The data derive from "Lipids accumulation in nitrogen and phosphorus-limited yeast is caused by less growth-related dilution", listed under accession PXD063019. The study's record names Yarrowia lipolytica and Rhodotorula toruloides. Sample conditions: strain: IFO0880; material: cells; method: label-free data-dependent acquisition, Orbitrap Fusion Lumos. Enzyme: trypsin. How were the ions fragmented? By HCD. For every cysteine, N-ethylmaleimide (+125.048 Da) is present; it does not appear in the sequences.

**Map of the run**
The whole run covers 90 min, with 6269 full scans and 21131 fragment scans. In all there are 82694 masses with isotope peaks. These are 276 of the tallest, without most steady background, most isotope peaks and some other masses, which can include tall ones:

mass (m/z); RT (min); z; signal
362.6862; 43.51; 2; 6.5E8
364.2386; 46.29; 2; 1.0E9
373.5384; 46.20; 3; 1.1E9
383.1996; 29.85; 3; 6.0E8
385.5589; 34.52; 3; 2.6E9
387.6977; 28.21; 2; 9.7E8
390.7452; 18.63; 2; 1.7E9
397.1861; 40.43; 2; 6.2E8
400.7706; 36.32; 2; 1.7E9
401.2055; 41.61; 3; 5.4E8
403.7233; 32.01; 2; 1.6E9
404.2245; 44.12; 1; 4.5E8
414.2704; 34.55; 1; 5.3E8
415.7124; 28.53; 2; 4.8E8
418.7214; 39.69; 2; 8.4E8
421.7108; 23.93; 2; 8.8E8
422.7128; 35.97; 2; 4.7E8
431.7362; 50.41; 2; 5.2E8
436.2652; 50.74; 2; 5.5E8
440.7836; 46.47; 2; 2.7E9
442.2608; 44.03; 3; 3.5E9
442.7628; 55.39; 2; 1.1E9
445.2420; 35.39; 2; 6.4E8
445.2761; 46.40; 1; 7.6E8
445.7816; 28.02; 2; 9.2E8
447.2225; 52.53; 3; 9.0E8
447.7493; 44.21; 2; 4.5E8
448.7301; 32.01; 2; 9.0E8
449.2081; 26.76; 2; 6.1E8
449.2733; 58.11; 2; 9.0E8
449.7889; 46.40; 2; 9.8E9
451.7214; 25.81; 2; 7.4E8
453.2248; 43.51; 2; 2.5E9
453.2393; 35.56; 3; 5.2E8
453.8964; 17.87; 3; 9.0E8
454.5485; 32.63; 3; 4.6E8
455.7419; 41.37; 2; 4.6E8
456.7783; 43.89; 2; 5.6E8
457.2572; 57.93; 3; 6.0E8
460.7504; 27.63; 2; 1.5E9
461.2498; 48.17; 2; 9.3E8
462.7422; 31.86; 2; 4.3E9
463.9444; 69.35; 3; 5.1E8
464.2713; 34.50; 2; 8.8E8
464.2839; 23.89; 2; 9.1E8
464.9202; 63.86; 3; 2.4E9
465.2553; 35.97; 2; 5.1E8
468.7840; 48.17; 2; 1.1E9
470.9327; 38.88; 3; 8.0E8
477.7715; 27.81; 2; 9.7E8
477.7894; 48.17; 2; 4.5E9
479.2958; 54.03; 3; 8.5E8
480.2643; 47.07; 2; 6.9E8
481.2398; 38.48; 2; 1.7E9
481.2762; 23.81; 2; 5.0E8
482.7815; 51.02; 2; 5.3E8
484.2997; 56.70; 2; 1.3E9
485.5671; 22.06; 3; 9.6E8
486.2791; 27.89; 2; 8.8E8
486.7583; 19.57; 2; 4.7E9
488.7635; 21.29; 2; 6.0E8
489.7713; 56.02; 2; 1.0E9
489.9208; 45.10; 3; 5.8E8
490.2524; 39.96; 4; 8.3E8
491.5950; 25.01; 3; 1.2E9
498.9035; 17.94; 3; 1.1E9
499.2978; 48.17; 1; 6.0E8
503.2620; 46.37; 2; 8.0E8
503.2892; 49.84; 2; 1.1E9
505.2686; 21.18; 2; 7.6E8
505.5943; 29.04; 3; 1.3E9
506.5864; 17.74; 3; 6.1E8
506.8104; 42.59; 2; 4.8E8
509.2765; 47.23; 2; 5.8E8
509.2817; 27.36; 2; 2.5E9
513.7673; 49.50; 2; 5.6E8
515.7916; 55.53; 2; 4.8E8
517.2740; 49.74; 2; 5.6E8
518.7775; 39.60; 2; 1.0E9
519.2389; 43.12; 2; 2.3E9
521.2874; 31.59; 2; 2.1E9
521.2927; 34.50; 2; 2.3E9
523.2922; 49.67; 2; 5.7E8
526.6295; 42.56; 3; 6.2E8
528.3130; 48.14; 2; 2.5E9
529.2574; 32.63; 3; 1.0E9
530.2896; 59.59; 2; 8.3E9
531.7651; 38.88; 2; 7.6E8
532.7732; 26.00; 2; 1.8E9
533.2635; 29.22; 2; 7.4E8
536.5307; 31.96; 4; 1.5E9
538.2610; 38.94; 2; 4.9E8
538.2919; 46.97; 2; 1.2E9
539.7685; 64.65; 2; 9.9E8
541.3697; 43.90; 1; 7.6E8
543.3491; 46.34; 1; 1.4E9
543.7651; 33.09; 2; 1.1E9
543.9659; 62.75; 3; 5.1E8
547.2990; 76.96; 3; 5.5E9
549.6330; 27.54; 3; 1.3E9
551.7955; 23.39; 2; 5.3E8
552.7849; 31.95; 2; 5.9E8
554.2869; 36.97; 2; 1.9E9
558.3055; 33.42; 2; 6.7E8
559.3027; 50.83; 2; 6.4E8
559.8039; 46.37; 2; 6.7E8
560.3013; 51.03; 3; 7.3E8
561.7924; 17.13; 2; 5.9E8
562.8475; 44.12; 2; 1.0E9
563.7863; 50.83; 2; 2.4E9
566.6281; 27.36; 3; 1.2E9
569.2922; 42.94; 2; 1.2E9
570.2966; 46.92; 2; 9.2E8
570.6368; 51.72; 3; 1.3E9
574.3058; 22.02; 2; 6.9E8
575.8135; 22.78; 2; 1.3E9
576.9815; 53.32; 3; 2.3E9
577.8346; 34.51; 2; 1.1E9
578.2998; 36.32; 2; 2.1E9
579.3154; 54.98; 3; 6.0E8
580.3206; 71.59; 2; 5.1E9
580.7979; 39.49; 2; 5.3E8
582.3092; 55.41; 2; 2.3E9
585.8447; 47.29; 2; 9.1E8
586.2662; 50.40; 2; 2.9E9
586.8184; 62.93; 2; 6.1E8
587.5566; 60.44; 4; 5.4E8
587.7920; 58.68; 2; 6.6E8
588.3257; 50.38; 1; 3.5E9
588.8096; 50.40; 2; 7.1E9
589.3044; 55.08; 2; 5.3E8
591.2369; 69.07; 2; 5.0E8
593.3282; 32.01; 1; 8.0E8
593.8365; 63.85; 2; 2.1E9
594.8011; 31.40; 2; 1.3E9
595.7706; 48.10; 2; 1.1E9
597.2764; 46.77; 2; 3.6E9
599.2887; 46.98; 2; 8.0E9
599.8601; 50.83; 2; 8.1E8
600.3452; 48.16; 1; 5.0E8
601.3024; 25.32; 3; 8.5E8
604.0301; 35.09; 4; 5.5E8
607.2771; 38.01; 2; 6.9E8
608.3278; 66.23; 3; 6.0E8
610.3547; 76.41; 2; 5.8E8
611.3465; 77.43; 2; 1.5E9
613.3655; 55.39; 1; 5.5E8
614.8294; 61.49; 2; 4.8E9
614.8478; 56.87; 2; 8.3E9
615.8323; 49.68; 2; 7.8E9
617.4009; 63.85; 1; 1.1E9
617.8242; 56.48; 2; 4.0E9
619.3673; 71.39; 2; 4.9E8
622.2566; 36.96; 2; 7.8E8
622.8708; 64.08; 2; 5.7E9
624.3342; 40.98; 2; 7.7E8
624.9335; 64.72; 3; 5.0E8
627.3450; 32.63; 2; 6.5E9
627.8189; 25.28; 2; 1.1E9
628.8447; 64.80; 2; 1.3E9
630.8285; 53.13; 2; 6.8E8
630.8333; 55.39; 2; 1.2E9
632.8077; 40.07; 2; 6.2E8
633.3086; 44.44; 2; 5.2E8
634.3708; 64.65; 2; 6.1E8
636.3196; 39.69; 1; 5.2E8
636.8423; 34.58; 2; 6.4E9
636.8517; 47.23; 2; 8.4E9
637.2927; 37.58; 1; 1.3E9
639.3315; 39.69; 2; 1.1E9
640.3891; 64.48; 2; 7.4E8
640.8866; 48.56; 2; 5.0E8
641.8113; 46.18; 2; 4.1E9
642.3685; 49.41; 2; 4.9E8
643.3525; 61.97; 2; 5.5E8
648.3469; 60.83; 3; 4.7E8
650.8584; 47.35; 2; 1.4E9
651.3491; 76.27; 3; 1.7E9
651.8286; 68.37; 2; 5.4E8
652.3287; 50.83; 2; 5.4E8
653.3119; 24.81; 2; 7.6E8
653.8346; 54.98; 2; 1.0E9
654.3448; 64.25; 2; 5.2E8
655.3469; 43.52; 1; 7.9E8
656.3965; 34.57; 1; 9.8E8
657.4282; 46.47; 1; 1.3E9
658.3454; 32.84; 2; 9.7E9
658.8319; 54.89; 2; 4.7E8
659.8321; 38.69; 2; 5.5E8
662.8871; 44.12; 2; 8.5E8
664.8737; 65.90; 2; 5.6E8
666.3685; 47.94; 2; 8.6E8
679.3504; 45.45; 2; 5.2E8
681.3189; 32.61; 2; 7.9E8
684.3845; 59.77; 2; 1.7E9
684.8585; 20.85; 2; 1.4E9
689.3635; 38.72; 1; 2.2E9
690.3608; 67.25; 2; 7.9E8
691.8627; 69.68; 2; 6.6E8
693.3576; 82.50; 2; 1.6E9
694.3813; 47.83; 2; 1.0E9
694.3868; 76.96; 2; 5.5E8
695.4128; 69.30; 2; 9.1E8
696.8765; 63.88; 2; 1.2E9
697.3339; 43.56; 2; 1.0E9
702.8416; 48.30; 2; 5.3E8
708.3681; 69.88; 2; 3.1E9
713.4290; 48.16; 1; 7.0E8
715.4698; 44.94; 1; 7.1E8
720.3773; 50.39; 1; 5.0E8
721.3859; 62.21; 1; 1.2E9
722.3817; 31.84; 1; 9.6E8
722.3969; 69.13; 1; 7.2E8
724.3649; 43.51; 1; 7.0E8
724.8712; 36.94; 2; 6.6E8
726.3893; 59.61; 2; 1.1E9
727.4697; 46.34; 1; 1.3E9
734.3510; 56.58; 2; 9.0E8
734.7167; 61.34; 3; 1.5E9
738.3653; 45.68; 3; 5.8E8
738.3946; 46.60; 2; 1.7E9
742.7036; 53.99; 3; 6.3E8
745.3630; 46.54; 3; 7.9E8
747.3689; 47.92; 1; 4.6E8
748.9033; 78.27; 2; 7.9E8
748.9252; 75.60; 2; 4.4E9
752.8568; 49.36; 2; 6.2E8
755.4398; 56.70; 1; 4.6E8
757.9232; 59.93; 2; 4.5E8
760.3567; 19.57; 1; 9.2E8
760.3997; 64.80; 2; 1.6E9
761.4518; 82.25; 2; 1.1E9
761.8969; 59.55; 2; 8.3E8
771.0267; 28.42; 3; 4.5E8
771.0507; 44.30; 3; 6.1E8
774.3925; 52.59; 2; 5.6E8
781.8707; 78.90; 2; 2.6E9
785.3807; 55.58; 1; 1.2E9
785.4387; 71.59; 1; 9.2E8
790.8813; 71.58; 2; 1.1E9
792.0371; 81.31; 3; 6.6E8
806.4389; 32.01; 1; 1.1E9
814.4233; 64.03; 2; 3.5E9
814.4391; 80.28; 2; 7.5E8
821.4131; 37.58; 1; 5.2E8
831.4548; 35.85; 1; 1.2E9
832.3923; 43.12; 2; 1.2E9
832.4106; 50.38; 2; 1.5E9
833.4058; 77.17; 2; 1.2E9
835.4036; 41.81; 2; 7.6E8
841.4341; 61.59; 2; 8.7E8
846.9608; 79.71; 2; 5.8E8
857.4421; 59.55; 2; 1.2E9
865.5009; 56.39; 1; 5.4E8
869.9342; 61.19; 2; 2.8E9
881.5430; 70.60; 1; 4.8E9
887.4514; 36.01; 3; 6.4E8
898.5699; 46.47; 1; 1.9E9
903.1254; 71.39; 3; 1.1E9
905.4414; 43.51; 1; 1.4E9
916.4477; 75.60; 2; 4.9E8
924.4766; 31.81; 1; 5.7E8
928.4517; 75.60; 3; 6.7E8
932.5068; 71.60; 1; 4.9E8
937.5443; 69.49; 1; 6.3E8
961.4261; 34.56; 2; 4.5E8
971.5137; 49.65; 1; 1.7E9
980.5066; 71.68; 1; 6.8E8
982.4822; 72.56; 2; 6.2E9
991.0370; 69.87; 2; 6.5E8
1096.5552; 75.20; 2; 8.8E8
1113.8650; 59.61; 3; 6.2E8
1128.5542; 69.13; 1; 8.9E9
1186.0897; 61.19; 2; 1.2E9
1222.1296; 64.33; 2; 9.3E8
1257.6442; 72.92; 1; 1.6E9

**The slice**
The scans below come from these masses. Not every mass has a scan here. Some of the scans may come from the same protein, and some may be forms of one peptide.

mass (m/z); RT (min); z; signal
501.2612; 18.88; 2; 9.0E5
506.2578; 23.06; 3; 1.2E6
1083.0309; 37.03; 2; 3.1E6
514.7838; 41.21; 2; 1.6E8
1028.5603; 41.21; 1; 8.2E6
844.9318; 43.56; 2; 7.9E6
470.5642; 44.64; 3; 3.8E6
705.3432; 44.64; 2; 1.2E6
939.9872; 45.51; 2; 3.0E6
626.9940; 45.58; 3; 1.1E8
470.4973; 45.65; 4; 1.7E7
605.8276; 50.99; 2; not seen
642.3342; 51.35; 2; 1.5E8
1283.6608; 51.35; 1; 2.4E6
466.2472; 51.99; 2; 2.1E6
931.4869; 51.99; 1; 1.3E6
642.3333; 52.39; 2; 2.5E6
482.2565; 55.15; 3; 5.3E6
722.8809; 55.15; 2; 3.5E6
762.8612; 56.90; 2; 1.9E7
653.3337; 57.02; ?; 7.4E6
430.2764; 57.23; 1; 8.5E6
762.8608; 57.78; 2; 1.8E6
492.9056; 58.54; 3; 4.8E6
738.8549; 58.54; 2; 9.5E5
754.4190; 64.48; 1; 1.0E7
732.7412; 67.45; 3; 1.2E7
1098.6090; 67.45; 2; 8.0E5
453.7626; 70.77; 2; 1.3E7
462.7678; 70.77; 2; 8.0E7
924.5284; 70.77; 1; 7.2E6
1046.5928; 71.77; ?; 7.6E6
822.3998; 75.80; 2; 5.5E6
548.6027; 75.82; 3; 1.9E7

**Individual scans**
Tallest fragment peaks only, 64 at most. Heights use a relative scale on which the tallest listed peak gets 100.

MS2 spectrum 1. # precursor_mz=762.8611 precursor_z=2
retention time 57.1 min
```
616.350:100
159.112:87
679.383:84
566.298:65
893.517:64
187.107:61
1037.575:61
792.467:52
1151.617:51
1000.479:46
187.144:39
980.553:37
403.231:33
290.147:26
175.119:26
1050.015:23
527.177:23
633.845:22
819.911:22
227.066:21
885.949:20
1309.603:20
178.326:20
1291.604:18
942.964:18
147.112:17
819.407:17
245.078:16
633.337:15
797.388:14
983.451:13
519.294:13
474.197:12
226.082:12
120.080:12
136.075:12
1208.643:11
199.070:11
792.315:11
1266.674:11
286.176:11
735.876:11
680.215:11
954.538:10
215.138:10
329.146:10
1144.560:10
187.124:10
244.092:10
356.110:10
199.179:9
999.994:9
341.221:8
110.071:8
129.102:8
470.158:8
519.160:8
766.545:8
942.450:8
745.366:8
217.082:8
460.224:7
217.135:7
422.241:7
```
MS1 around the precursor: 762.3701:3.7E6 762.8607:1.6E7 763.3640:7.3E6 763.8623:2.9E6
Matched peaks:
y1 175.12
y2 290.15
y3 403.23
y4 566.30
y5 679.38
y6 792.47
y7 893.52
y8 980.55
y9 1037.58
y9++ 519.29
y10 1151.62
b2 245.08
b2-H2O 227.07
b3-H2O 356.11
b4-H2O 470.16
b5-H2O 527.18
a2 217.08
int TI-CO 187.14
int TI 215.14
Imm-Y 136.08
Peptide call: EDENGSTILYIDR (confidence 0.99)
Protein: 3-isopropylmalate dehydratase (RHTO0S_05e03884g, A0A061B0H7)

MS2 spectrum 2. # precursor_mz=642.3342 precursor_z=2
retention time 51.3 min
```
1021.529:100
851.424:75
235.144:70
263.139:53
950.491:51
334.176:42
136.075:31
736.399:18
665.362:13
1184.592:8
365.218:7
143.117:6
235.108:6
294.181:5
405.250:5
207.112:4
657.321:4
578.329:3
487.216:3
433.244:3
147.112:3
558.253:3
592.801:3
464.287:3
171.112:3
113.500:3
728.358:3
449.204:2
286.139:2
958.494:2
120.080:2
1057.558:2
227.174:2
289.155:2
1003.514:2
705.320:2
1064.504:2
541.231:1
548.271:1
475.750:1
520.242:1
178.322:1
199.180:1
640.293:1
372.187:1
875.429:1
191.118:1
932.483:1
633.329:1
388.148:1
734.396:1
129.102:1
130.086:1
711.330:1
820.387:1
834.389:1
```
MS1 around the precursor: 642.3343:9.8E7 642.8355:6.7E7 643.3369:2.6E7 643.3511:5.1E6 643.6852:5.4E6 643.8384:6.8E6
Matched peaks:
y1 147.11
y2 294.18
y3 365.22
y4 464.29
y5 578.33
y6 665.36
y7 736.40
y8 851.42
y9 950.49
y9++ 475.75
y10 1021.53
y11 1184.59
y11++ 592.80
b2 263.14
b3 334.18
b4 433.24
b5 548.27
b8 820.39
y1-H2O 129.10
y1-NH3 130.09
y9-H2O 932.48
y10-H2O 1003.51
a2 235.14
a4 405.25
parent-H2O++ 633.33
int AV-CO 143.12
int AV 171.11
int YA-CO 207.11
int YA 235.11
int AVD 286.14
int ASNV 372.19
int DASN 388.15
int YAVD 449.20
Imm-F 120.08
Imm-Y 136.08
Peptide call: VYAVDASNVAFK (confidence 0.99)
Protein: type I protein arginine methyltransferase (FGENESH: predicted gene_11.285, A0A0K3CLV8)

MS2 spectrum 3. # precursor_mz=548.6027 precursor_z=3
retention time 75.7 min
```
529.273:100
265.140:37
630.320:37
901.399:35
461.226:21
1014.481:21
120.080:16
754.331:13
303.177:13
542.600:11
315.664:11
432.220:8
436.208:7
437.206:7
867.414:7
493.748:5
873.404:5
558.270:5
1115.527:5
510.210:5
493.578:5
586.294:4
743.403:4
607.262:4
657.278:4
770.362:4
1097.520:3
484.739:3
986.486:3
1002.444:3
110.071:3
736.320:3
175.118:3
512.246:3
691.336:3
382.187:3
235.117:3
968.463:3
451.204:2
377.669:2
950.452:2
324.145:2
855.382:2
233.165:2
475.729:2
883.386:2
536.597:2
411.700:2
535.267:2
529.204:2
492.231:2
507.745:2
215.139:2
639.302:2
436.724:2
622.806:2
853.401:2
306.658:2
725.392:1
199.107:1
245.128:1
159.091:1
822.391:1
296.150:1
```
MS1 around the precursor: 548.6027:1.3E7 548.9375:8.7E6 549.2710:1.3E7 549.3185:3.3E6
Matched peaks:
y1 175.12
y2 303.18
y3 432.22
y4 529.27
y4++ 265.14
y5 630.32
y5++ 315.66
y6 743.40
b2 245.13
b3 382.19
b5 639.30
b6 754.33
b6++ 377.67
b7 901.40
b7++ 451.20
b8 1014.48
b8++ 507.75
b9 1115.53
b9++ 558.27
y4-NH3 512.25
y5-H2O++ 306.66
y6-H2O 725.39
y10-H2O++ 622.81
y11-H2O++ 691.34
b6-H2O 736.32
b7-H2O 883.39
b9-H2O 1097.52
a7 873.40
a8 986.49
parent-H2O+++ 542.60
int TP 199.11
int LT 215.14
int PH 235.12
int HW-CO 296.15
int HW 324.15
int HWAD 510.21
int PHWAD 607.26
Imm-H 110.07
Imm-F 120.08
Imm-W 159.09
Peptide call: FPHWADFLTPEQR (confidence 0.99)
Protein: BY PROTMAP: gi|342320571|gb|EGU12511.1| GDSL Lipase/Acylhydrolase [Rhodotorula glutinis ATCC 204091] (FGENESH: predicted gene_7.33, A0A0K3CGU2)

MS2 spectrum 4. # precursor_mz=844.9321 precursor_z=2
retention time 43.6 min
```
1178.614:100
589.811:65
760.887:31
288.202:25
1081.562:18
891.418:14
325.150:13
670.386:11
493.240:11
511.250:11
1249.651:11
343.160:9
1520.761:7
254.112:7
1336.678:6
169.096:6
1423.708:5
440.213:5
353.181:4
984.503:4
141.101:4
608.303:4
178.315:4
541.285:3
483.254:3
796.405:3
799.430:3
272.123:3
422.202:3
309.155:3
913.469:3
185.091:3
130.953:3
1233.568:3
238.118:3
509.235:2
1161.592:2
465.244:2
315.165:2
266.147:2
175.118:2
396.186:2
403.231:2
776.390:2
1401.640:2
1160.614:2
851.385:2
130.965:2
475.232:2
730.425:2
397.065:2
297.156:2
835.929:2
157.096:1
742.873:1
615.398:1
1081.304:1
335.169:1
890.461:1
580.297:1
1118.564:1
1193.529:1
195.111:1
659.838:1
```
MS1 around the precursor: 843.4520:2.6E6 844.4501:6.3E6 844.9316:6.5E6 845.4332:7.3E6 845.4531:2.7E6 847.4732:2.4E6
Matched peaks:
y1 175.12
y2 288.20
y3 403.23
y6 670.39
y7 799.43
y8 913.47
y9 984.50
y10 1081.56
y10++ 541.29
y11 1178.61
y11++ 589.81
y12 1249.65
y13 1336.68
y14 1423.71
y15 1520.76
y15++ 760.89
y16++ 796.41
b2 169.10
b3 266.15
b4 353.18
b5 440.21
b6 511.25
b7 608.30
b9 776.39
y11-H2O 1160.61
y11-NH3 1161.59
y13-H2O++ 659.84
b4-H2O 335.17
b5-H2O 422.20
b6-H2O 493.24
a2 141.10
a6 483.25
parent-H2O++ 835.93
int PS-CO 157.10
int PS 185.09
int PP 195.11
int PSS-H2O 254.11
int PSS 272.12
int APSS 343.16
int PPANE 509.24
Peptide call: PAPSSAPPANEPAVDLR (confidence 0.99)
Protein: BY PROTMAP: gi|472582581|gb|EMS20259.1| pentatricopeptide repeat protein [Rhodosporidium toruloides NP11] (FGENESH: predicted gene_5.372, A0A0K3CIC4)

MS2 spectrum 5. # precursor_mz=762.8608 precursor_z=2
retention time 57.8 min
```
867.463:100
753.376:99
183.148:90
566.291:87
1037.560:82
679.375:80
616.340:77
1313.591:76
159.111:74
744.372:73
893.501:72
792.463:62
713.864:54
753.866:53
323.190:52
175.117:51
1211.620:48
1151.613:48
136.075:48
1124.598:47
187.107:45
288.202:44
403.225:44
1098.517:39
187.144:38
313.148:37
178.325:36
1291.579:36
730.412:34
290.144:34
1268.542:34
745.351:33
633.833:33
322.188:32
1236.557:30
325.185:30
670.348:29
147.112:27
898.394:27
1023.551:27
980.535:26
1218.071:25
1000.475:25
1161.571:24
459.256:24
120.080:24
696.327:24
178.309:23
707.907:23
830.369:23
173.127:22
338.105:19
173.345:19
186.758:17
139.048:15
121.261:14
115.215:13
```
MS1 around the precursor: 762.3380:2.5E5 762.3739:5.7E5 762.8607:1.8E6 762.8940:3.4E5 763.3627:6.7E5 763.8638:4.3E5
The same precursor as scan 1. Recurring here: scan 1's y3, y4, y5, y6, y7, y8, y9 and y10.
Matched peaks:
y1 175.12
y2 290.14
y3 403.23
y4 566.29
y5 679.38
y6 792.46
y7 893.50
y8 980.54
y9 1037.56
y10 1151.61
parent-H2O++ 753.87
Imm-Y 136.08
Peptide call: EDENGSTILYIDR (confidence 0.99)
Protein: 3-isopropylmalate dehydratase (RHTO0S_05e03884g, A0A061B0H7)

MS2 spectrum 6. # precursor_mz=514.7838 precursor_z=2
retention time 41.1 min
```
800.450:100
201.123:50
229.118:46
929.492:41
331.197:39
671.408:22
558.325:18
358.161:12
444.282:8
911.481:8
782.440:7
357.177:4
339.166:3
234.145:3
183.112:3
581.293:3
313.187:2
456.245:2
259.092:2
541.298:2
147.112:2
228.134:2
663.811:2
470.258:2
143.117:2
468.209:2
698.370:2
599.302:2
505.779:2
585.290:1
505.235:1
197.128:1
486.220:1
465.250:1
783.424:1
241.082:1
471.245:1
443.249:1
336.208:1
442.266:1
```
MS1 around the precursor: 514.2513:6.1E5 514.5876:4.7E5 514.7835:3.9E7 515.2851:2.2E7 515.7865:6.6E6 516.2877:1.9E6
Matched peaks:
y1 147.11
y2 234.15
y3 331.20
y4 444.28
y5 558.33
y6 671.41
y6++ 336.21
y7 800.45
y8 929.49
y8++ 465.25
b2 229.12
b3 358.16
b4 471.25
b5 585.29
b6 698.37
y3-H2O 313.19
y5-NH3 541.30
y7-H2O 782.44
y7-NH3 783.42
y8-H2O 911.48
y8-H2O++ 456.25
a2 201.12
a4 443.25
parent-H2O++ 505.78
int IN 228.13
int EE-H2O 241.08
int EE 259.09
int EIN-H2O 339.17
int EIN 357.18
int EINL 470.26
int EEIN 486.22
Peptide call: VEEINLPSK (confidence 0.99)
Protein: type I protein arginine methyltransferase (FGENESH: predicted gene_11.285, A0A0K3CLV8)

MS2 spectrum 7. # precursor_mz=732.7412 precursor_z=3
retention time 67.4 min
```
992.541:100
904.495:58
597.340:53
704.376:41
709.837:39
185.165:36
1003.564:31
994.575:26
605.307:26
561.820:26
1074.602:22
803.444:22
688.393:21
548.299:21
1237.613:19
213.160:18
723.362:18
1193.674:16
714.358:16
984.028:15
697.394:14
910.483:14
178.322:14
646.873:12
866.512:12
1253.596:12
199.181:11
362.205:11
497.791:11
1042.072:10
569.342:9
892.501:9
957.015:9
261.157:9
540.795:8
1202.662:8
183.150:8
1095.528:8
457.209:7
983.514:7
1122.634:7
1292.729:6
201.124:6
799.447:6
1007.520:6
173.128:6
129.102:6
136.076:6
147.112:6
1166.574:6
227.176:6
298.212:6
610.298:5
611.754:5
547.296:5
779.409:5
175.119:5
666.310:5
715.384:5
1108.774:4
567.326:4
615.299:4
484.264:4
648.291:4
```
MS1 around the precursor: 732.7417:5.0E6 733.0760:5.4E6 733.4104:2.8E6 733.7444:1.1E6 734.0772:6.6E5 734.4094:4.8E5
Matched peaks:
y1 147.11
y2 261.16
y3 362.21
y5 605.31
y6 704.38
y7 803.44
y8 904.50
y9 1003.56
y10 1074.60
y11 1202.66
y16++ 892.50
y17++ 957.02
y18++ 992.54
y19++ 1042.07
b2 213.16
b5 569.34
b8 866.51
b9 994.58
b9++ 497.79
b10 1122.63
b10++ 561.82
b11 1193.67
b11++ 597.34
b12 1292.73
b12++ 646.87
b13++ 697.39
y1-H2O 129.10
y18-NH3++ 984.03
b13-H2O++ 688.39
a2 185.17
int SL-CO 173.13
int SL 201.12
Peptide call: LVAERPSLQQAVTVVGWTNK (confidence 0.99)
Protein: BY PROTMAP: gi|472582581|gb|EMS20259.1| pentatricopeptide repeat protein [Rhodosporidium toruloides NP11] (FGENESH: predicted gene_5.372, A0A0K3CIC4)

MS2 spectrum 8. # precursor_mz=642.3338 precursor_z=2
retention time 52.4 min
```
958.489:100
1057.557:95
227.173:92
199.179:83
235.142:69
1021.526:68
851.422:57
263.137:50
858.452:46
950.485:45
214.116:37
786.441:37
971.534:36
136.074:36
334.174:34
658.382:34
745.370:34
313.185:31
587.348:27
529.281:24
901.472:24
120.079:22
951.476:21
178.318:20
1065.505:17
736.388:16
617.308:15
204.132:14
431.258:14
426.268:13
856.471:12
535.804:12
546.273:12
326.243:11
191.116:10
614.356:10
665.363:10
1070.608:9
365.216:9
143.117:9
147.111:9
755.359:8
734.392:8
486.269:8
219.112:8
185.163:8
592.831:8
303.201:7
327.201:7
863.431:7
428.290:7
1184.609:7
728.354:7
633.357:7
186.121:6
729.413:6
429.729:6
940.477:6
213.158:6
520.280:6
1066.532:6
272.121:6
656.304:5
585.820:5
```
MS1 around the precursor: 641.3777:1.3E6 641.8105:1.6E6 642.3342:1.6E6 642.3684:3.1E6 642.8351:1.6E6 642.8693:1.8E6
Same precursor as scan 2. The peaks in common include that scan's b3, y1, y3, y6, y7, y8, y9 and y10.
Matched peaks:
y1 147.11
y3 365.22
y6 665.36
y7 736.39
y8 851.42
y9 950.49
y10 1021.53
b2 263.14
b3 334.17
a2 235.14
Imm-F 120.08
Imm-Y 136.07
Peptide call: VYAVDASNVAFK (confidence 0.99)
Protein: type I protein arginine methyltransferase (FGENESH: predicted gene_11.285, A0A0K3CLV8)

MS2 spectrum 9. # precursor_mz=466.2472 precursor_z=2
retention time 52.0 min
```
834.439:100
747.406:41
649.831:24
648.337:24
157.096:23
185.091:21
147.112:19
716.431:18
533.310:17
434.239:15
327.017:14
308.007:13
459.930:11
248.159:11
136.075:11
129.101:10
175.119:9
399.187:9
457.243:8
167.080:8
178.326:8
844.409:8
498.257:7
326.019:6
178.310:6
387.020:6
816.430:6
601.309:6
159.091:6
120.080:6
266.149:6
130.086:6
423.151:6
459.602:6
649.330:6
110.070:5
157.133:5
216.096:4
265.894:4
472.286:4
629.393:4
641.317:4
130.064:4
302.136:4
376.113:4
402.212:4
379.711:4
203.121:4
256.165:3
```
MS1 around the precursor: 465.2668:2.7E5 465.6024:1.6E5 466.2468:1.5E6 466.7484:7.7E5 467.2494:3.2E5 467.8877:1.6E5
Matched peaks:
y1 147.11
y2 248.16
y3 434.24
y4 533.31
y5 648.34
y6 747.41
y7 834.44
b2 185.09
b4 399.19
b5 498.26
y1-H2O 129.10
y1-NH3 130.09
y7-H2O 816.43
b2-H2O 167.08
b3-H2O 266.15
a2 157.10
a3 256.17
parent-H2O++ 457.24
int SVD 302.14
Imm-W 159.09
Peptide call: PSVDVWTK (confidence 0.99)
Protein: BY PROTMAP: gi|342320571|gb|EGU12511.1| GDSL Lipase/Acylhydrolase [Rhodotorula glutinis ATCC 204091] (FGENESH: predicted gene_7.33, A0A0K3CGU2)

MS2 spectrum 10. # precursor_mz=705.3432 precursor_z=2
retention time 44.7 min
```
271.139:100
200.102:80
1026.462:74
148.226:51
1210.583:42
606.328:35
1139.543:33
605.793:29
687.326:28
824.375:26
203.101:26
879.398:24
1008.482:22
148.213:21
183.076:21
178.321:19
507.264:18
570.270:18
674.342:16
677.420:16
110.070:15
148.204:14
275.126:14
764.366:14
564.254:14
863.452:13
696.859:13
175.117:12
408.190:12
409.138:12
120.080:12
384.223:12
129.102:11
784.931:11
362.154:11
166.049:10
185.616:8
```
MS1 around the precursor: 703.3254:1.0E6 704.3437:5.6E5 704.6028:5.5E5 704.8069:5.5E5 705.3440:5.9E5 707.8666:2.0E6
Matched peaks:
y2 203.10
y5 564.25
y7 764.37
y8 879.40
y9 1026.46
y10 1139.54
y10++ 570.27
y11 1210.58
y11++ 605.79
b2 200.10
b3 271.14
b4 384.22
b2-NH3 183.08
int HH 275.13
int SHH 362.15
Imm-H 110.07
Imm-F 120.08
Peptide call: AQAIFDSISHHPS (confidence 0.99)
Protein: BY PROTMAP: gi|472582581|gb|EMS20259.1| pentatricopeptide repeat protein [Rhodosporidium toruloides NP11] (FGENESH: predicted gene_5.372, A0A0K3CIC4)

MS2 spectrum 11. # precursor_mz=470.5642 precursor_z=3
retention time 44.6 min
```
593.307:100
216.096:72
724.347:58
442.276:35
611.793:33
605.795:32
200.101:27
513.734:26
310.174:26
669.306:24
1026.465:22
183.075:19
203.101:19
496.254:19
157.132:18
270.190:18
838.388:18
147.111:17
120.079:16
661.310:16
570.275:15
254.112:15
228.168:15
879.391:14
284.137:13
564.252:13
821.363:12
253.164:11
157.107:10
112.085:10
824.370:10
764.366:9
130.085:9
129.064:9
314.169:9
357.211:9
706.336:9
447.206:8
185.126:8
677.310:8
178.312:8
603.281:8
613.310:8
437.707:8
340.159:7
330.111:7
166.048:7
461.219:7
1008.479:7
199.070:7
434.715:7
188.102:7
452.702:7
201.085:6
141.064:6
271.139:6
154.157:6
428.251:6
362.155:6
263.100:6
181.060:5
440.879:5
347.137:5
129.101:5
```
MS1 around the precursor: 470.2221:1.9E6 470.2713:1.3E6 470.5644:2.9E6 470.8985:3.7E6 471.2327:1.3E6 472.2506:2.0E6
Same neutral mass as scan 10, at another charge and at about the same time. Recurring here: that scan's b3, y2, y5, y7, y8, y9, y10++ and y11++.
Matched peaks:
y2 203.10
y3 340.16
y5 564.25
y7 764.37
y8 879.39
y9 1026.47
y9++ 513.73
y10++ 570.28
y11++ 605.80
b2 200.10
b3 271.14
y12-NH3++ 661.31
b2-NH3 183.08
b3-NH3 254.11
int SHH 362.16
Imm-F 120.08
Peptide call: AQAIFDSISHHPS (confidence 0.99)
Protein: BY PROTMAP: gi|472582581|gb|EMS20259.1| pentatricopeptide repeat protein [Rhodosporidium toruloides NP11] (FGENESH: predicted gene_5.372, A0A0K3CIC4)

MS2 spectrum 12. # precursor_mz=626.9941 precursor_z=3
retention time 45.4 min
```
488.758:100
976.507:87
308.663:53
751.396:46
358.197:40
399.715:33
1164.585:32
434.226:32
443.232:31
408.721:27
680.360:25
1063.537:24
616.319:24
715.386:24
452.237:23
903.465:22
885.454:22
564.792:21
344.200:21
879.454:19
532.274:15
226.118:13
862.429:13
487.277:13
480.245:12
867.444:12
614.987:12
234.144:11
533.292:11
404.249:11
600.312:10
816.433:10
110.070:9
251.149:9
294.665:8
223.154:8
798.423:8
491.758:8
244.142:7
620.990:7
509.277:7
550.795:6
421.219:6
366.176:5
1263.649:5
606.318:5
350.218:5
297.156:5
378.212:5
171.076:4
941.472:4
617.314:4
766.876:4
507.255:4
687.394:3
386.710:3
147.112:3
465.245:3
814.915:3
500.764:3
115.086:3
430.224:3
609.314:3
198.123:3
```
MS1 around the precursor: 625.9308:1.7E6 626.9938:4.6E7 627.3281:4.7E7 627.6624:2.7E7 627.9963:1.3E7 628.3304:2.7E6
Matched peaks:
y1 147.11
y2 234.14
y4 404.25
y5 533.29
y6 680.36
y7 751.40
y8 879.45
y9 976.51
y9++ 488.76
y10 1063.54
y10++ 532.27
y11 1164.59
y12 1263.65
y15++ 814.92
b2 251.15
b3 350.22
b4 487.28
b4++ 244.14
b5 616.32
b5++ 308.66
b6 715.39
b6++ 358.20
b7 816.43
b7++ 408.72
b8 903.47
b8++ 452.24
b9++ 500.76
b10++ 564.79
b11++ 600.31
b14++ 766.88
y8-NH3 862.43
y9-NH3++ 480.25
b7-H2O 798.42
b7-H2O++ 399.72
b8-H2O 885.45
b8-H2O++ 443.23
b9-H2O++ 491.76
a2 223.15
a6 687.39
parent-H2O+++ 620.99
int PQ-CO 198.12
int PQ 226.12
int PQA 297.16
int VHE 366.18
int VHEV 465.25
Imm-H 110.07
Peptide call: HIVHEVTSPQAFEGLSK (confidence 0.99)
Protein: 3-isopropylmalate dehydratase (RHTO0S_05e03884g, A0A061B0H7)

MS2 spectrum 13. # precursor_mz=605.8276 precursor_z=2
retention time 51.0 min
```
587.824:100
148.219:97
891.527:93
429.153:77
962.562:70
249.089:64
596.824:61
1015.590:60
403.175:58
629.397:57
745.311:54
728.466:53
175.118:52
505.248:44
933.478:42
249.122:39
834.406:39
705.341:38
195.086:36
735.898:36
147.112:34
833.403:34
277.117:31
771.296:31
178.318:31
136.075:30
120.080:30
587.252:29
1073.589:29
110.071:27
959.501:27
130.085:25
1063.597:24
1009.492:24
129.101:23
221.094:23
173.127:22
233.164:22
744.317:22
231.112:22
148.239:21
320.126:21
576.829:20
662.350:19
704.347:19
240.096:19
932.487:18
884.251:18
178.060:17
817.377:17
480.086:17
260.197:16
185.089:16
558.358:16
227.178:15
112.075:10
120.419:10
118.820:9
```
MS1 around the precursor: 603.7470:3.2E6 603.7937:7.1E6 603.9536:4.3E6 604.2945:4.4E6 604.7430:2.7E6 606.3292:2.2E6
Matched peaks:
y1 147.11
y2 260.20
y5 558.36
y6 629.40
y7 728.47
y8 891.53
y9 962.56
b2 249.09
b3 320.13
y1-H2O 129.10
y1-NH3 130.09
a2 221.09
parent-H2O++ 596.82
Imm-Y 136.08
Peptide call: M(ox)TAYVANALIK (confidence 0.99)
Protein: BY PROTMAP: gi|472582581|gb|EMS20259.1| pentatricopeptide repeat protein [Rhodosporidium toruloides NP11] (FGENESH: predicted gene_5.372, A0A0K3CIC4)

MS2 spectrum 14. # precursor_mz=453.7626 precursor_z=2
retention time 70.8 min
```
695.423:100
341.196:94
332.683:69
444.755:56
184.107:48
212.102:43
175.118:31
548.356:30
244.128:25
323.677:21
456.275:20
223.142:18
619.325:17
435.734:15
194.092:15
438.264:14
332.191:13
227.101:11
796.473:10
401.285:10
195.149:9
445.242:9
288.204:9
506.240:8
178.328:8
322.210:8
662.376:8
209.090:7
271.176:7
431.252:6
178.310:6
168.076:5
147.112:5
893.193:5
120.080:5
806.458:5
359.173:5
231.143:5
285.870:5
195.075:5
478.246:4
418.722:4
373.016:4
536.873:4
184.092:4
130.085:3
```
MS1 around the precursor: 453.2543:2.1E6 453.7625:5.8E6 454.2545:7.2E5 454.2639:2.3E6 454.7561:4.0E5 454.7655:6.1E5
Matched peaks:
y1 175.12
y2 288.20
y3 401.29
y4 548.36
y5 695.42
b2 212.10
b3 359.17
b4 506.24
b5 619.33
y2-NH3 271.18
b2-H2O 194.09
b2-NH3 195.08
a2 184.11
a4 478.25
parent-H2O++ 444.76
Imm-F 120.08
Peptide call: QT(-h2o)FFLLR (confidence 0.70)
Protein: type I protein arginine methyltransferase (FGENESH: predicted gene_11.285, A0A0K3CLV8), if the peptide is right

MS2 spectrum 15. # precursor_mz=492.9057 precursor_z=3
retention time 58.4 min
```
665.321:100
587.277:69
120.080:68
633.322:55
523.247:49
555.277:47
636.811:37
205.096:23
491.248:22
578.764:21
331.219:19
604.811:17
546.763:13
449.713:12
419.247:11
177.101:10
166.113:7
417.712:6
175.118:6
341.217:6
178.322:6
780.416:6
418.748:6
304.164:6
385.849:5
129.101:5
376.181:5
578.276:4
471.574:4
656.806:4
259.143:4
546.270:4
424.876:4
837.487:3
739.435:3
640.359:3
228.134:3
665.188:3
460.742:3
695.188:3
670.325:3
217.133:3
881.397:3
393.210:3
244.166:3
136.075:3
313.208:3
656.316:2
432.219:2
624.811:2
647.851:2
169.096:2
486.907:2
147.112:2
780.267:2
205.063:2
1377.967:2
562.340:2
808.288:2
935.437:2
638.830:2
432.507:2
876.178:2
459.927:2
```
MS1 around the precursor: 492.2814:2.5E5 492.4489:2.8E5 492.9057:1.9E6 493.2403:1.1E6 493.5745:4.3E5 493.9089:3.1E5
Matched peaks:
y1 175.12
y2 331.22
y2++ 166.11
y6++ 376.18
y7++ 449.71
y8++ 523.25
y9++ 587.28
y10++ 636.81
y10+++ 424.88
y11++ 665.32
b2 205.10
b3 304.16
b4 432.22
y2-H2O 313.21
y7-NH3 881.40
y7-CH4SO++ 417.71
y8-CH4SO++ 491.25
y9-CH4SO++ 555.28
y9-H2O++ 578.28
y9-NH3++ 578.76
y10-CH4SO++ 604.81
y11-CH4SO++ 633.32
y11-H2O++ 656.32
y11-NH3++ 656.81
a2 177.10
parent-CH4SO+++ 471.57
parent-H2O+++ 486.91
int GM(ox) 205.06
int VQ 228.13
Imm-F 120.08
Peptide call: FGVQFFGM(ox)TDRR (confidence 0.99)
Protein: 3-isopropylmalate dehydratase (RHTO0S_05e03884g, A0A061B0H7)

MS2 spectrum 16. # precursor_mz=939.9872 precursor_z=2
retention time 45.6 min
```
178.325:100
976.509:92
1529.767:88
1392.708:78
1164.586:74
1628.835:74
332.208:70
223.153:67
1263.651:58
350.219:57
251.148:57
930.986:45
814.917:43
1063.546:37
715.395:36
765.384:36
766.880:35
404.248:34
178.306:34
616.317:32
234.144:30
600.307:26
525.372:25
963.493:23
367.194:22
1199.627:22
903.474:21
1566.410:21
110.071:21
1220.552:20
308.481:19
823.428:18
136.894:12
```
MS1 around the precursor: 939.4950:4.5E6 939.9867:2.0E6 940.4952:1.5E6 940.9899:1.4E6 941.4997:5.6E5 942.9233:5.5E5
Same neutral mass as scan 12, in a different charge state and at about the same time. Recurring here: scan 12's b14++, y2, y4, y9, y10, y11, y12 and y15++.
Matched peaks:
y2 234.14
y4 404.25
y9 976.51
y10 1063.55
y11 1164.59
y12 1263.65
y13 1392.71
y14 1529.77
y14++ 765.38
y15 1628.84
y15++ 814.92
b2 251.15
b3 350.22
b5 616.32
b6 715.40
b8 903.47
b11 1199.63
b11++ 600.31
b14++ 766.88
b15++ 823.43
b3-H2O 332.21
a2 223.15
parent-H2O++ 930.99
Imm-H 110.07
Peptide call: HIVHEVTSPQAFEGLSK (confidence 0.99)
Protein: 3-isopropylmalate dehydratase (RHTO0S_05e03884g, A0A061B0H7)

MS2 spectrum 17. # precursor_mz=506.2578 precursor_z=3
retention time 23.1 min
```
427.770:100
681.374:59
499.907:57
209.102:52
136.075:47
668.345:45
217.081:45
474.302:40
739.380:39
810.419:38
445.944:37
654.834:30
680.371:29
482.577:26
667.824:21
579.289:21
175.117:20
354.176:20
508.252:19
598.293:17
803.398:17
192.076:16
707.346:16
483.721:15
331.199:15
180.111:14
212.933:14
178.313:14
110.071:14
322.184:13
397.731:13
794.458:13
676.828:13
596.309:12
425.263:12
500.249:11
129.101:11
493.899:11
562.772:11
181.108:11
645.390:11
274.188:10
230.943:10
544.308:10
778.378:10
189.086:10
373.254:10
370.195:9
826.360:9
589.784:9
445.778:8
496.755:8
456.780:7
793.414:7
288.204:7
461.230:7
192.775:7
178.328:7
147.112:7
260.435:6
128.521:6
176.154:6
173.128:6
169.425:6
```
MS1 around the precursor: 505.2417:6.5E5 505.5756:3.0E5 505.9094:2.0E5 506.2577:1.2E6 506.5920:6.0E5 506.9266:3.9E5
Matched peaks:
y1 175.12
y2 288.20
y3 425.26
y5 668.35
y6 739.38
y6++ 370.20
y7 810.42
y10++ 562.77
y11++ 598.29
y12++ 654.83
y13+++ 482.58
b2 209.10
b3 322.18
b5 508.25
b6 579.29
b7 707.35
b7++ 354.18
b8 778.38
y8-NH3++ 461.23
y11-NH3++ 589.78
a2 181.11
parent-H2O+++ 500.25
Imm-H 110.07
Peptide call: AHLADAQAANEHLR (confidence 0.99)
Protein: type I protein arginine methyltransferase (FGENESH: predicted gene_11.285, A0A0K3CLV8)

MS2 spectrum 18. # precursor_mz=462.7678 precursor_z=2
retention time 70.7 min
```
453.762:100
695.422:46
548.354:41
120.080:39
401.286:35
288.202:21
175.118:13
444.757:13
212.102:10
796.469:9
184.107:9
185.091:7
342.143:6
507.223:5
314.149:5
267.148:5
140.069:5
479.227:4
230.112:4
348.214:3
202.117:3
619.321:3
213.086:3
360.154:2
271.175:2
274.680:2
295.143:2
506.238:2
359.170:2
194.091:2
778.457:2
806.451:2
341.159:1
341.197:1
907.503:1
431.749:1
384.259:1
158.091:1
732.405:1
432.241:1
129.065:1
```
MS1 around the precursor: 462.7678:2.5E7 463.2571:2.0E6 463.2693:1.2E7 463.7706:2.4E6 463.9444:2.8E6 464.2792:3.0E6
Matched peaks:
y1 175.12
y2 288.20
y3 401.29
y4 548.35
y4++ 274.68
y5 695.42
y5++ 348.21
y6 796.47
b2 230.11
y1-NH3 158.09
y2-NH3 271.18
y3-NH3 384.26
y6-H2O 778.46
b2-H2O 212.10
b2-NH3 213.09
b3-H2O 359.17
b3-NH3 360.15
b4-H2O 506.24
b4-NH3 507.22
b5-H2O 619.32
b6-H2O 732.41
a2 202.12
parent-H2O++ 453.76
int FF-CO 267.15
int FF 295.14
Imm-F 120.08
Peptide call: QTFFLLR (confidence 0.99)
Protein: type I protein arginine methyltransferase (FGENESH: predicted gene_11.285, A0A0K3CLV8)

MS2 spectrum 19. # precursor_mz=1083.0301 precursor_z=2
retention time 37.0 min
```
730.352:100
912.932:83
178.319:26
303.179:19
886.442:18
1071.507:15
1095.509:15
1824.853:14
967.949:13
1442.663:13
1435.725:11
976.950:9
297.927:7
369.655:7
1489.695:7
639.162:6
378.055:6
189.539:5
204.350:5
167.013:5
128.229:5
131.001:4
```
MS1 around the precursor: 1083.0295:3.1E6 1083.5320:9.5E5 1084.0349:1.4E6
Matched peaks:
y2 303.18
y6 730.35
y8 886.44
y13 1442.66
y17 1824.85
y17++ 912.93
b14 1435.73
y18-H2O++ 967.95
Peptide call: VLQPGEVDQQGQGVPQSDQR (confidence 0.90)
Protein: non-specific serine/threonine protein kinase (AAT19DRAFT_14153, A0A2T0AAU3)

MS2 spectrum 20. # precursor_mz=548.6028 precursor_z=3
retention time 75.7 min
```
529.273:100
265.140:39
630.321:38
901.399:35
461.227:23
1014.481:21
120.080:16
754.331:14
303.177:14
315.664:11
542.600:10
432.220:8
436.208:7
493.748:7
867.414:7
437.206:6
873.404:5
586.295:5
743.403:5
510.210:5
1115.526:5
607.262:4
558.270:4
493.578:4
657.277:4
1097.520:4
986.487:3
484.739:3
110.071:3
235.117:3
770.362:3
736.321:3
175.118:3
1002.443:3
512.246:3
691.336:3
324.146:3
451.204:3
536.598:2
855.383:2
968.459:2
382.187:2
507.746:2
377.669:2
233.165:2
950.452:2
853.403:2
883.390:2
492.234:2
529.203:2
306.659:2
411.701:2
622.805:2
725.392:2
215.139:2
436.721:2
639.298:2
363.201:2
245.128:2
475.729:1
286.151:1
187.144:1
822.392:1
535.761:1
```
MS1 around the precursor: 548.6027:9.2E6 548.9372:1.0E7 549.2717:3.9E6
Same precursor as scan 3 and at about the same time. The peaks in common include scan 3's y1, y2, y3, y4, y4++, y5, y5++ and y6.
Matched peaks:
y1 175.12
y2 303.18
y3 432.22
y4 529.27
y4++ 265.14
y5 630.32
y5++ 315.66
y6 743.40
b2 245.13
b3 382.19
b5 639.30
b6 754.33
b6++ 377.67
b7 901.40
b7++ 451.20
b8 1014.48
b8++ 507.75
b9 1115.53
b9++ 558.27
y2-NH3 286.15
y4-NH3 512.25
y5-H2O++ 306.66
y6-H2O 725.39
y6-H2O++ 363.20
y10-H2O++ 622.81
y11-H2O++ 691.34
b6-H2O 736.32
b7-H2O 883.39
b9-H2O 1097.52
a7 873.40
a8 986.49
parent-H2O+++ 542.60
int LT-CO 187.14
int LT 215.14
int PH 235.12
int HW 324.15
int PHWA 492.23
int HWAD 510.21
int PHWAD 607.26
Imm-H 110.07
Imm-F 120.08
Peptide call: FPHWADFLTPEQR (confidence 0.99)
Protein: BY PROTMAP: gi|342320571|gb|EGU12511.1| GDSL Lipase/Acylhydrolase [Rhodotorula glutinis ATCC 204091] (FGENESH: predicted gene_7.33, A0A0K3CGU2)

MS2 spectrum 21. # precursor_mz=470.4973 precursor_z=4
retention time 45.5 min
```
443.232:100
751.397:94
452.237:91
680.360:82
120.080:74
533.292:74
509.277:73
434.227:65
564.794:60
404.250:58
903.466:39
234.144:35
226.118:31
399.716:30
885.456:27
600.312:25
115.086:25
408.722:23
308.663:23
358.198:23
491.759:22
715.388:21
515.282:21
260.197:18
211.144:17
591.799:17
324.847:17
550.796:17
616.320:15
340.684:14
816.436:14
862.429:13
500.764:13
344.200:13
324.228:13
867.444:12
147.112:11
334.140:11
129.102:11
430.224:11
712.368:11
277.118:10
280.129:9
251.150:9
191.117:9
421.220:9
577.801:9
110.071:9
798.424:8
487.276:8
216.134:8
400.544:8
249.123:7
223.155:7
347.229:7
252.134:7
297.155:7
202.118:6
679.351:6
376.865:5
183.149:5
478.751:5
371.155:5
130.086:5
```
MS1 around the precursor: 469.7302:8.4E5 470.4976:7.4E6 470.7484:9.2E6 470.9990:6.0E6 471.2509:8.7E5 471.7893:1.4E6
Same neutral mass as scan 16, at another charge and at about the same time. Recurring here: scan 16's b2, b5, b6, b8, b11++, y2 and y4.
Matched peaks:
y1 147.11
y2 234.14
y3 347.23
y4 404.25
y5 533.29
y6 680.36
y6++ 340.68
y7 751.40
b2 251.15
b4 487.28
b5 616.32
b5++ 308.66
b6 715.39
b6++ 358.20
b7 816.44
b7++ 408.72
b8 903.47
b8++ 452.24
b9++ 500.76
b10++ 564.79
b10+++ 376.87
b11++ 600.31
b11+++ 400.54
y1-H2O 129.10
y1-NH3 130.09
y2-H2O 216.13
y5-H2O 515.28
y8-NH3 862.43
b7-H2O 798.42
b7-H2O++ 399.72
b8-H2O 885.46
b8-H2O++ 443.23
b9-H2O++ 491.76
b11-NH3++ 591.80
a2 223.16
int PQ 226.12
int FE-CO 249.12
int FE 277.12
int PQA 297.16
int FEG 334.14
Imm-H 110.07
Imm-F 120.08
Peptide call: HIVHEVTSPQAFEGLSK (confidence 0.99)
Protein: 3-isopropylmalate dehydratase (RHTO0S_05e03884g, A0A061B0H7)

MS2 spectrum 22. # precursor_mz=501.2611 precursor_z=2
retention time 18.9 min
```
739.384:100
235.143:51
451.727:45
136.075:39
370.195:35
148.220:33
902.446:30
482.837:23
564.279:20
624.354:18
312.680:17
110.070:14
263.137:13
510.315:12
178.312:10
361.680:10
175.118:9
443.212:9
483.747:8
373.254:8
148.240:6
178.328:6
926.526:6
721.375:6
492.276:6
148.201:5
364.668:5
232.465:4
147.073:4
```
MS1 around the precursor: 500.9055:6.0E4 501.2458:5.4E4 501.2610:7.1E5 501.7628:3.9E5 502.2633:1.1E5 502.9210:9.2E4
Matched peaks:
y1 175.12
y3 373.25
y4 510.32
y5 624.35
y5++ 312.68
y6 739.38
y6++ 370.20
y7 902.45
y7++ 451.73
b2 263.14
b6++ 364.67
y6-H2O 721.38
y6-NH3++ 361.68
y7-NH3++ 443.21
a2 235.14
Imm-H 110.07
Imm-Y 136.08
Peptide call: VYDNHVVR (confidence 0.99)
Protein: 3-isopropylmalate dehydratase (RHTO0S_05e03884g, A0A061B0H7)

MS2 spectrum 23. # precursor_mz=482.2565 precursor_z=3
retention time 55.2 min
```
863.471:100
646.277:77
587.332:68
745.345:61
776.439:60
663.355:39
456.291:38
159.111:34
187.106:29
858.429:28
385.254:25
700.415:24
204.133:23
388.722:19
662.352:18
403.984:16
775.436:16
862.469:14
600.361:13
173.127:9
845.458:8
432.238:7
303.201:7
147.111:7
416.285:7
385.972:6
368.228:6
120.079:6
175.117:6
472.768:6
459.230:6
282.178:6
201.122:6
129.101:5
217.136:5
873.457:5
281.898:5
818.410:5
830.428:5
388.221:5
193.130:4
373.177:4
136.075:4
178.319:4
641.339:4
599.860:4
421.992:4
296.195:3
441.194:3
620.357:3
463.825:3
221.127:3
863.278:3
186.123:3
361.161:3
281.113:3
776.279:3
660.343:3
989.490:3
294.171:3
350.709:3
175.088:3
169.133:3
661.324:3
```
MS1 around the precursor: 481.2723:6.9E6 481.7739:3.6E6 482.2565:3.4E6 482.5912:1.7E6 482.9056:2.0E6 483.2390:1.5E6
Matched peaks:
y1 175.12
y3 385.25
y3++ 193.13
y4 456.29
y5 587.33
y5++ 294.17
y6 700.42
y6++ 350.71
b6 646.28
b7 745.35
b8 858.43
y3-NH3 368.23
a8 830.43
int APL 282.18
Peptide call: RESASDVLMAPLR (confidence 0.99)
Protein: FGENESH: predicted gene_9.296 protein (FGENESH: predicted gene_9.296, A0A0K3CH91)

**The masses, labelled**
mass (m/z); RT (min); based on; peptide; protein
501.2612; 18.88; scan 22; VYDNHVVR; 3-isopropylmalate dehydratase (A0A061B0H7)
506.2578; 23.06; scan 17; AHLADAQAANEHLR; type I protein arginine methyltransferase (A0A0K3CLV8)
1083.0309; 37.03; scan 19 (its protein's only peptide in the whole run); VLQPGEVDQQGQGVPQSDQR; non-specific serine/threonine protein kinase (A0A2T0AAU3) (rests on one peptide)
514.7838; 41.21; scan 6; VEEINLPSK; type I protein arginine methyltransferase (A0A0K3CLV8)
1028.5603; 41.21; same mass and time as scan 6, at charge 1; VEEINLPSK; type I protein arginine methyltransferase (A0A0K3CLV8)
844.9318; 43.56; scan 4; PAPSSAPPANEPAVDLR; BY PROTMAP: gi|472582581|gb|EMS20259.1| pentatricopeptide repeat protein [Rhodosporidium toruloides NP11] (A0A0K3CIC4)
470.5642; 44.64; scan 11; AQAIFDSISHHPS; BY PROTMAP: gi|472582581|gb|EMS20259.1| pentatricopeptide repeat protein [Rhodosporidium toruloides NP11] (A0A0K3CIC4)
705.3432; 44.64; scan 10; AQAIFDSISHHPS; BY PROTMAP: gi|472582581|gb|EMS20259.1| pentatricopeptide repeat protein [Rhodosporidium toruloides NP11] (A0A0K3CIC4)
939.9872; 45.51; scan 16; HIVHEVTSPQAFEGLSK; 3-isopropylmalate dehydratase (A0A061B0H7)
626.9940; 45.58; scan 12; HIVHEVTSPQAFEGLSK; 3-isopropylmalate dehydratase (A0A061B0H7)
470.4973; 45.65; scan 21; HIVHEVTSPQAFEGLSK; 3-isopropylmalate dehydratase (A0A061B0H7)
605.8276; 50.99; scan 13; M(ox)TAYVANALIK; BY PROTMAP: gi|472582581|gb|EMS20259.1| pentatricopeptide repeat protein [Rhodosporidium toruloides NP11] (A0A0K3CIC4)
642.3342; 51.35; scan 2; VYAVDASNVAFK; type I protein arginine methyltransferase (A0A0K3CLV8)
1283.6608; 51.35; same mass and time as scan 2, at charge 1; VYAVDASNVAFK; type I protein arginine methyltransferase (A0A0K3CLV8)
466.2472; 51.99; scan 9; PSVDVWTK; BY PROTMAP: gi|342320571|gb|EGU12511.1| GDSL Lipase/Acylhydrolase [Rhodotorula glutinis ATCC 204091] (A0A0K3CGU2)
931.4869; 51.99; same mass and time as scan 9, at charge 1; PSVDVWTK; BY PROTMAP: gi|342320571|gb|EGU12511.1| GDSL Lipase/Acylhydrolase [Rhodotorula glutinis ATCC 204091] (A0A0K3CGU2)
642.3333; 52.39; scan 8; VYAVDASNVAFK; type I protein arginine methyltransferase (A0A0K3CLV8)
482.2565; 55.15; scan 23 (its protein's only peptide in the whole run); RESASDVLMAPLR; FGENESH: predicted gene_9.296 protein (A0A0K3CH91) (rests on one peptide)
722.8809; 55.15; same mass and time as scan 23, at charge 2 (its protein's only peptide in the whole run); RESASDVLMAPLR; FGENESH: predicted gene_9.296 protein (A0A0K3CH91) (rests on one peptide)
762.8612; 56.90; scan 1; EDENGSTILYIDR; 3-isopropylmalate dehydratase (A0A061B0H7)
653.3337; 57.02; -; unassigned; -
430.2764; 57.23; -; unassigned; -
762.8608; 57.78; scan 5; EDENGSTILYIDR; 3-isopropylmalate dehydratase (A0A061B0H7)
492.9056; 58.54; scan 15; FGVQFFGM(ox)TDRR; 3-isopropylmalate dehydratase (A0A061B0H7)
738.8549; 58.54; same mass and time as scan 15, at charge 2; FGVQFFGM(ox)TDRR; 3-isopropylmalate dehydratase (A0A061B0H7)
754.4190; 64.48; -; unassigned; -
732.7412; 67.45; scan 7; LVAERPSLQQAVTVVGWTNK; BY PROTMAP: gi|472582581|gb|EMS20259.1| pentatricopeptide repeat protein [Rhodosporidium toruloides NP11] (A0A0K3CIC4)
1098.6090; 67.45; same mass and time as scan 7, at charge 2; LVAERPSLQQAVTVVGWTNK; BY PROTMAP: gi|472582581|gb|EMS20259.1| pentatricopeptide repeat protein [Rhodosporidium toruloides NP11] (A0A0K3CIC4)
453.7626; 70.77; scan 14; QT(-h2o)FFLLR (uncertain); type I protein arginine methyltransferase (A0A0K3CLV8), if the peptide is right
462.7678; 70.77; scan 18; QTFFLLR; type I protein arginine methyltransferase (A0A0K3CLV8)
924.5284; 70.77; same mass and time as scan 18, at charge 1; QTFFLLR; type I protein arginine methyltransferase (A0A0K3CLV8)
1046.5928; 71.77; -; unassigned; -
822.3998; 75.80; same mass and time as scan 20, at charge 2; FPHWADFLTPEQR; BY PROTMAP: gi|342320571|gb|EGU12511.1| GDSL Lipase/Acylhydrolase [Rhodotorula glutinis ATCC 204091] (A0A0K3CGU2)
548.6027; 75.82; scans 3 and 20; FPHWADFLTPEQR; BY PROTMAP: gi|342320571|gb|EGU12511.1| GDSL Lipase/Acylhydrolase [Rhodotorula glutinis ATCC 204091] (A0A0K3CGU2)

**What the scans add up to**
- Scans 1, 5, 12, 15, 16, 21 and 22: 4 peptides of 3-isopropylmalate dehydratase (RHTO0S_05e03884g, A0A061B0H7). These scans cover residues 11-48 and 101-112 of its 751 residues.
- Scans 2, 6, 8, 17 and 18: 4 peptides of type I protein arginine methyltransferase (FGENESH: predicted gene_11.285, A0A0K3CLV8). These scans cover residues 160-173, 285-296, 317-325 and 509-515 of its 568 residues. Scan 14 may belong here too.
- Scans 3, 9 and 20: 2 peptides of BY PROTMAP: gi|342320571|gb|EGU12511.1| GDSL Lipase/Acylhydrolase [Rhodotorula glutinis ATCC 204091] (FGENESH: predicted gene_7.33, A0A0K3CGU2). These scans cover residues 601-608 and 663-675 of its 676 residues.
- Scans 4, 7, 10, 11 and 13: 4 peptides of BY PROTMAP: gi|472582581|gb|EMS20259.1| pentatricopeptide repeat protein [Rhodosporidium toruloides NP11] (FGENESH: predicted gene_5.372, A0A0K3CIC4). These scans cover residues 937-956, 1146-1162, 1476-1488 and 1533-1543 of its 1658 residues.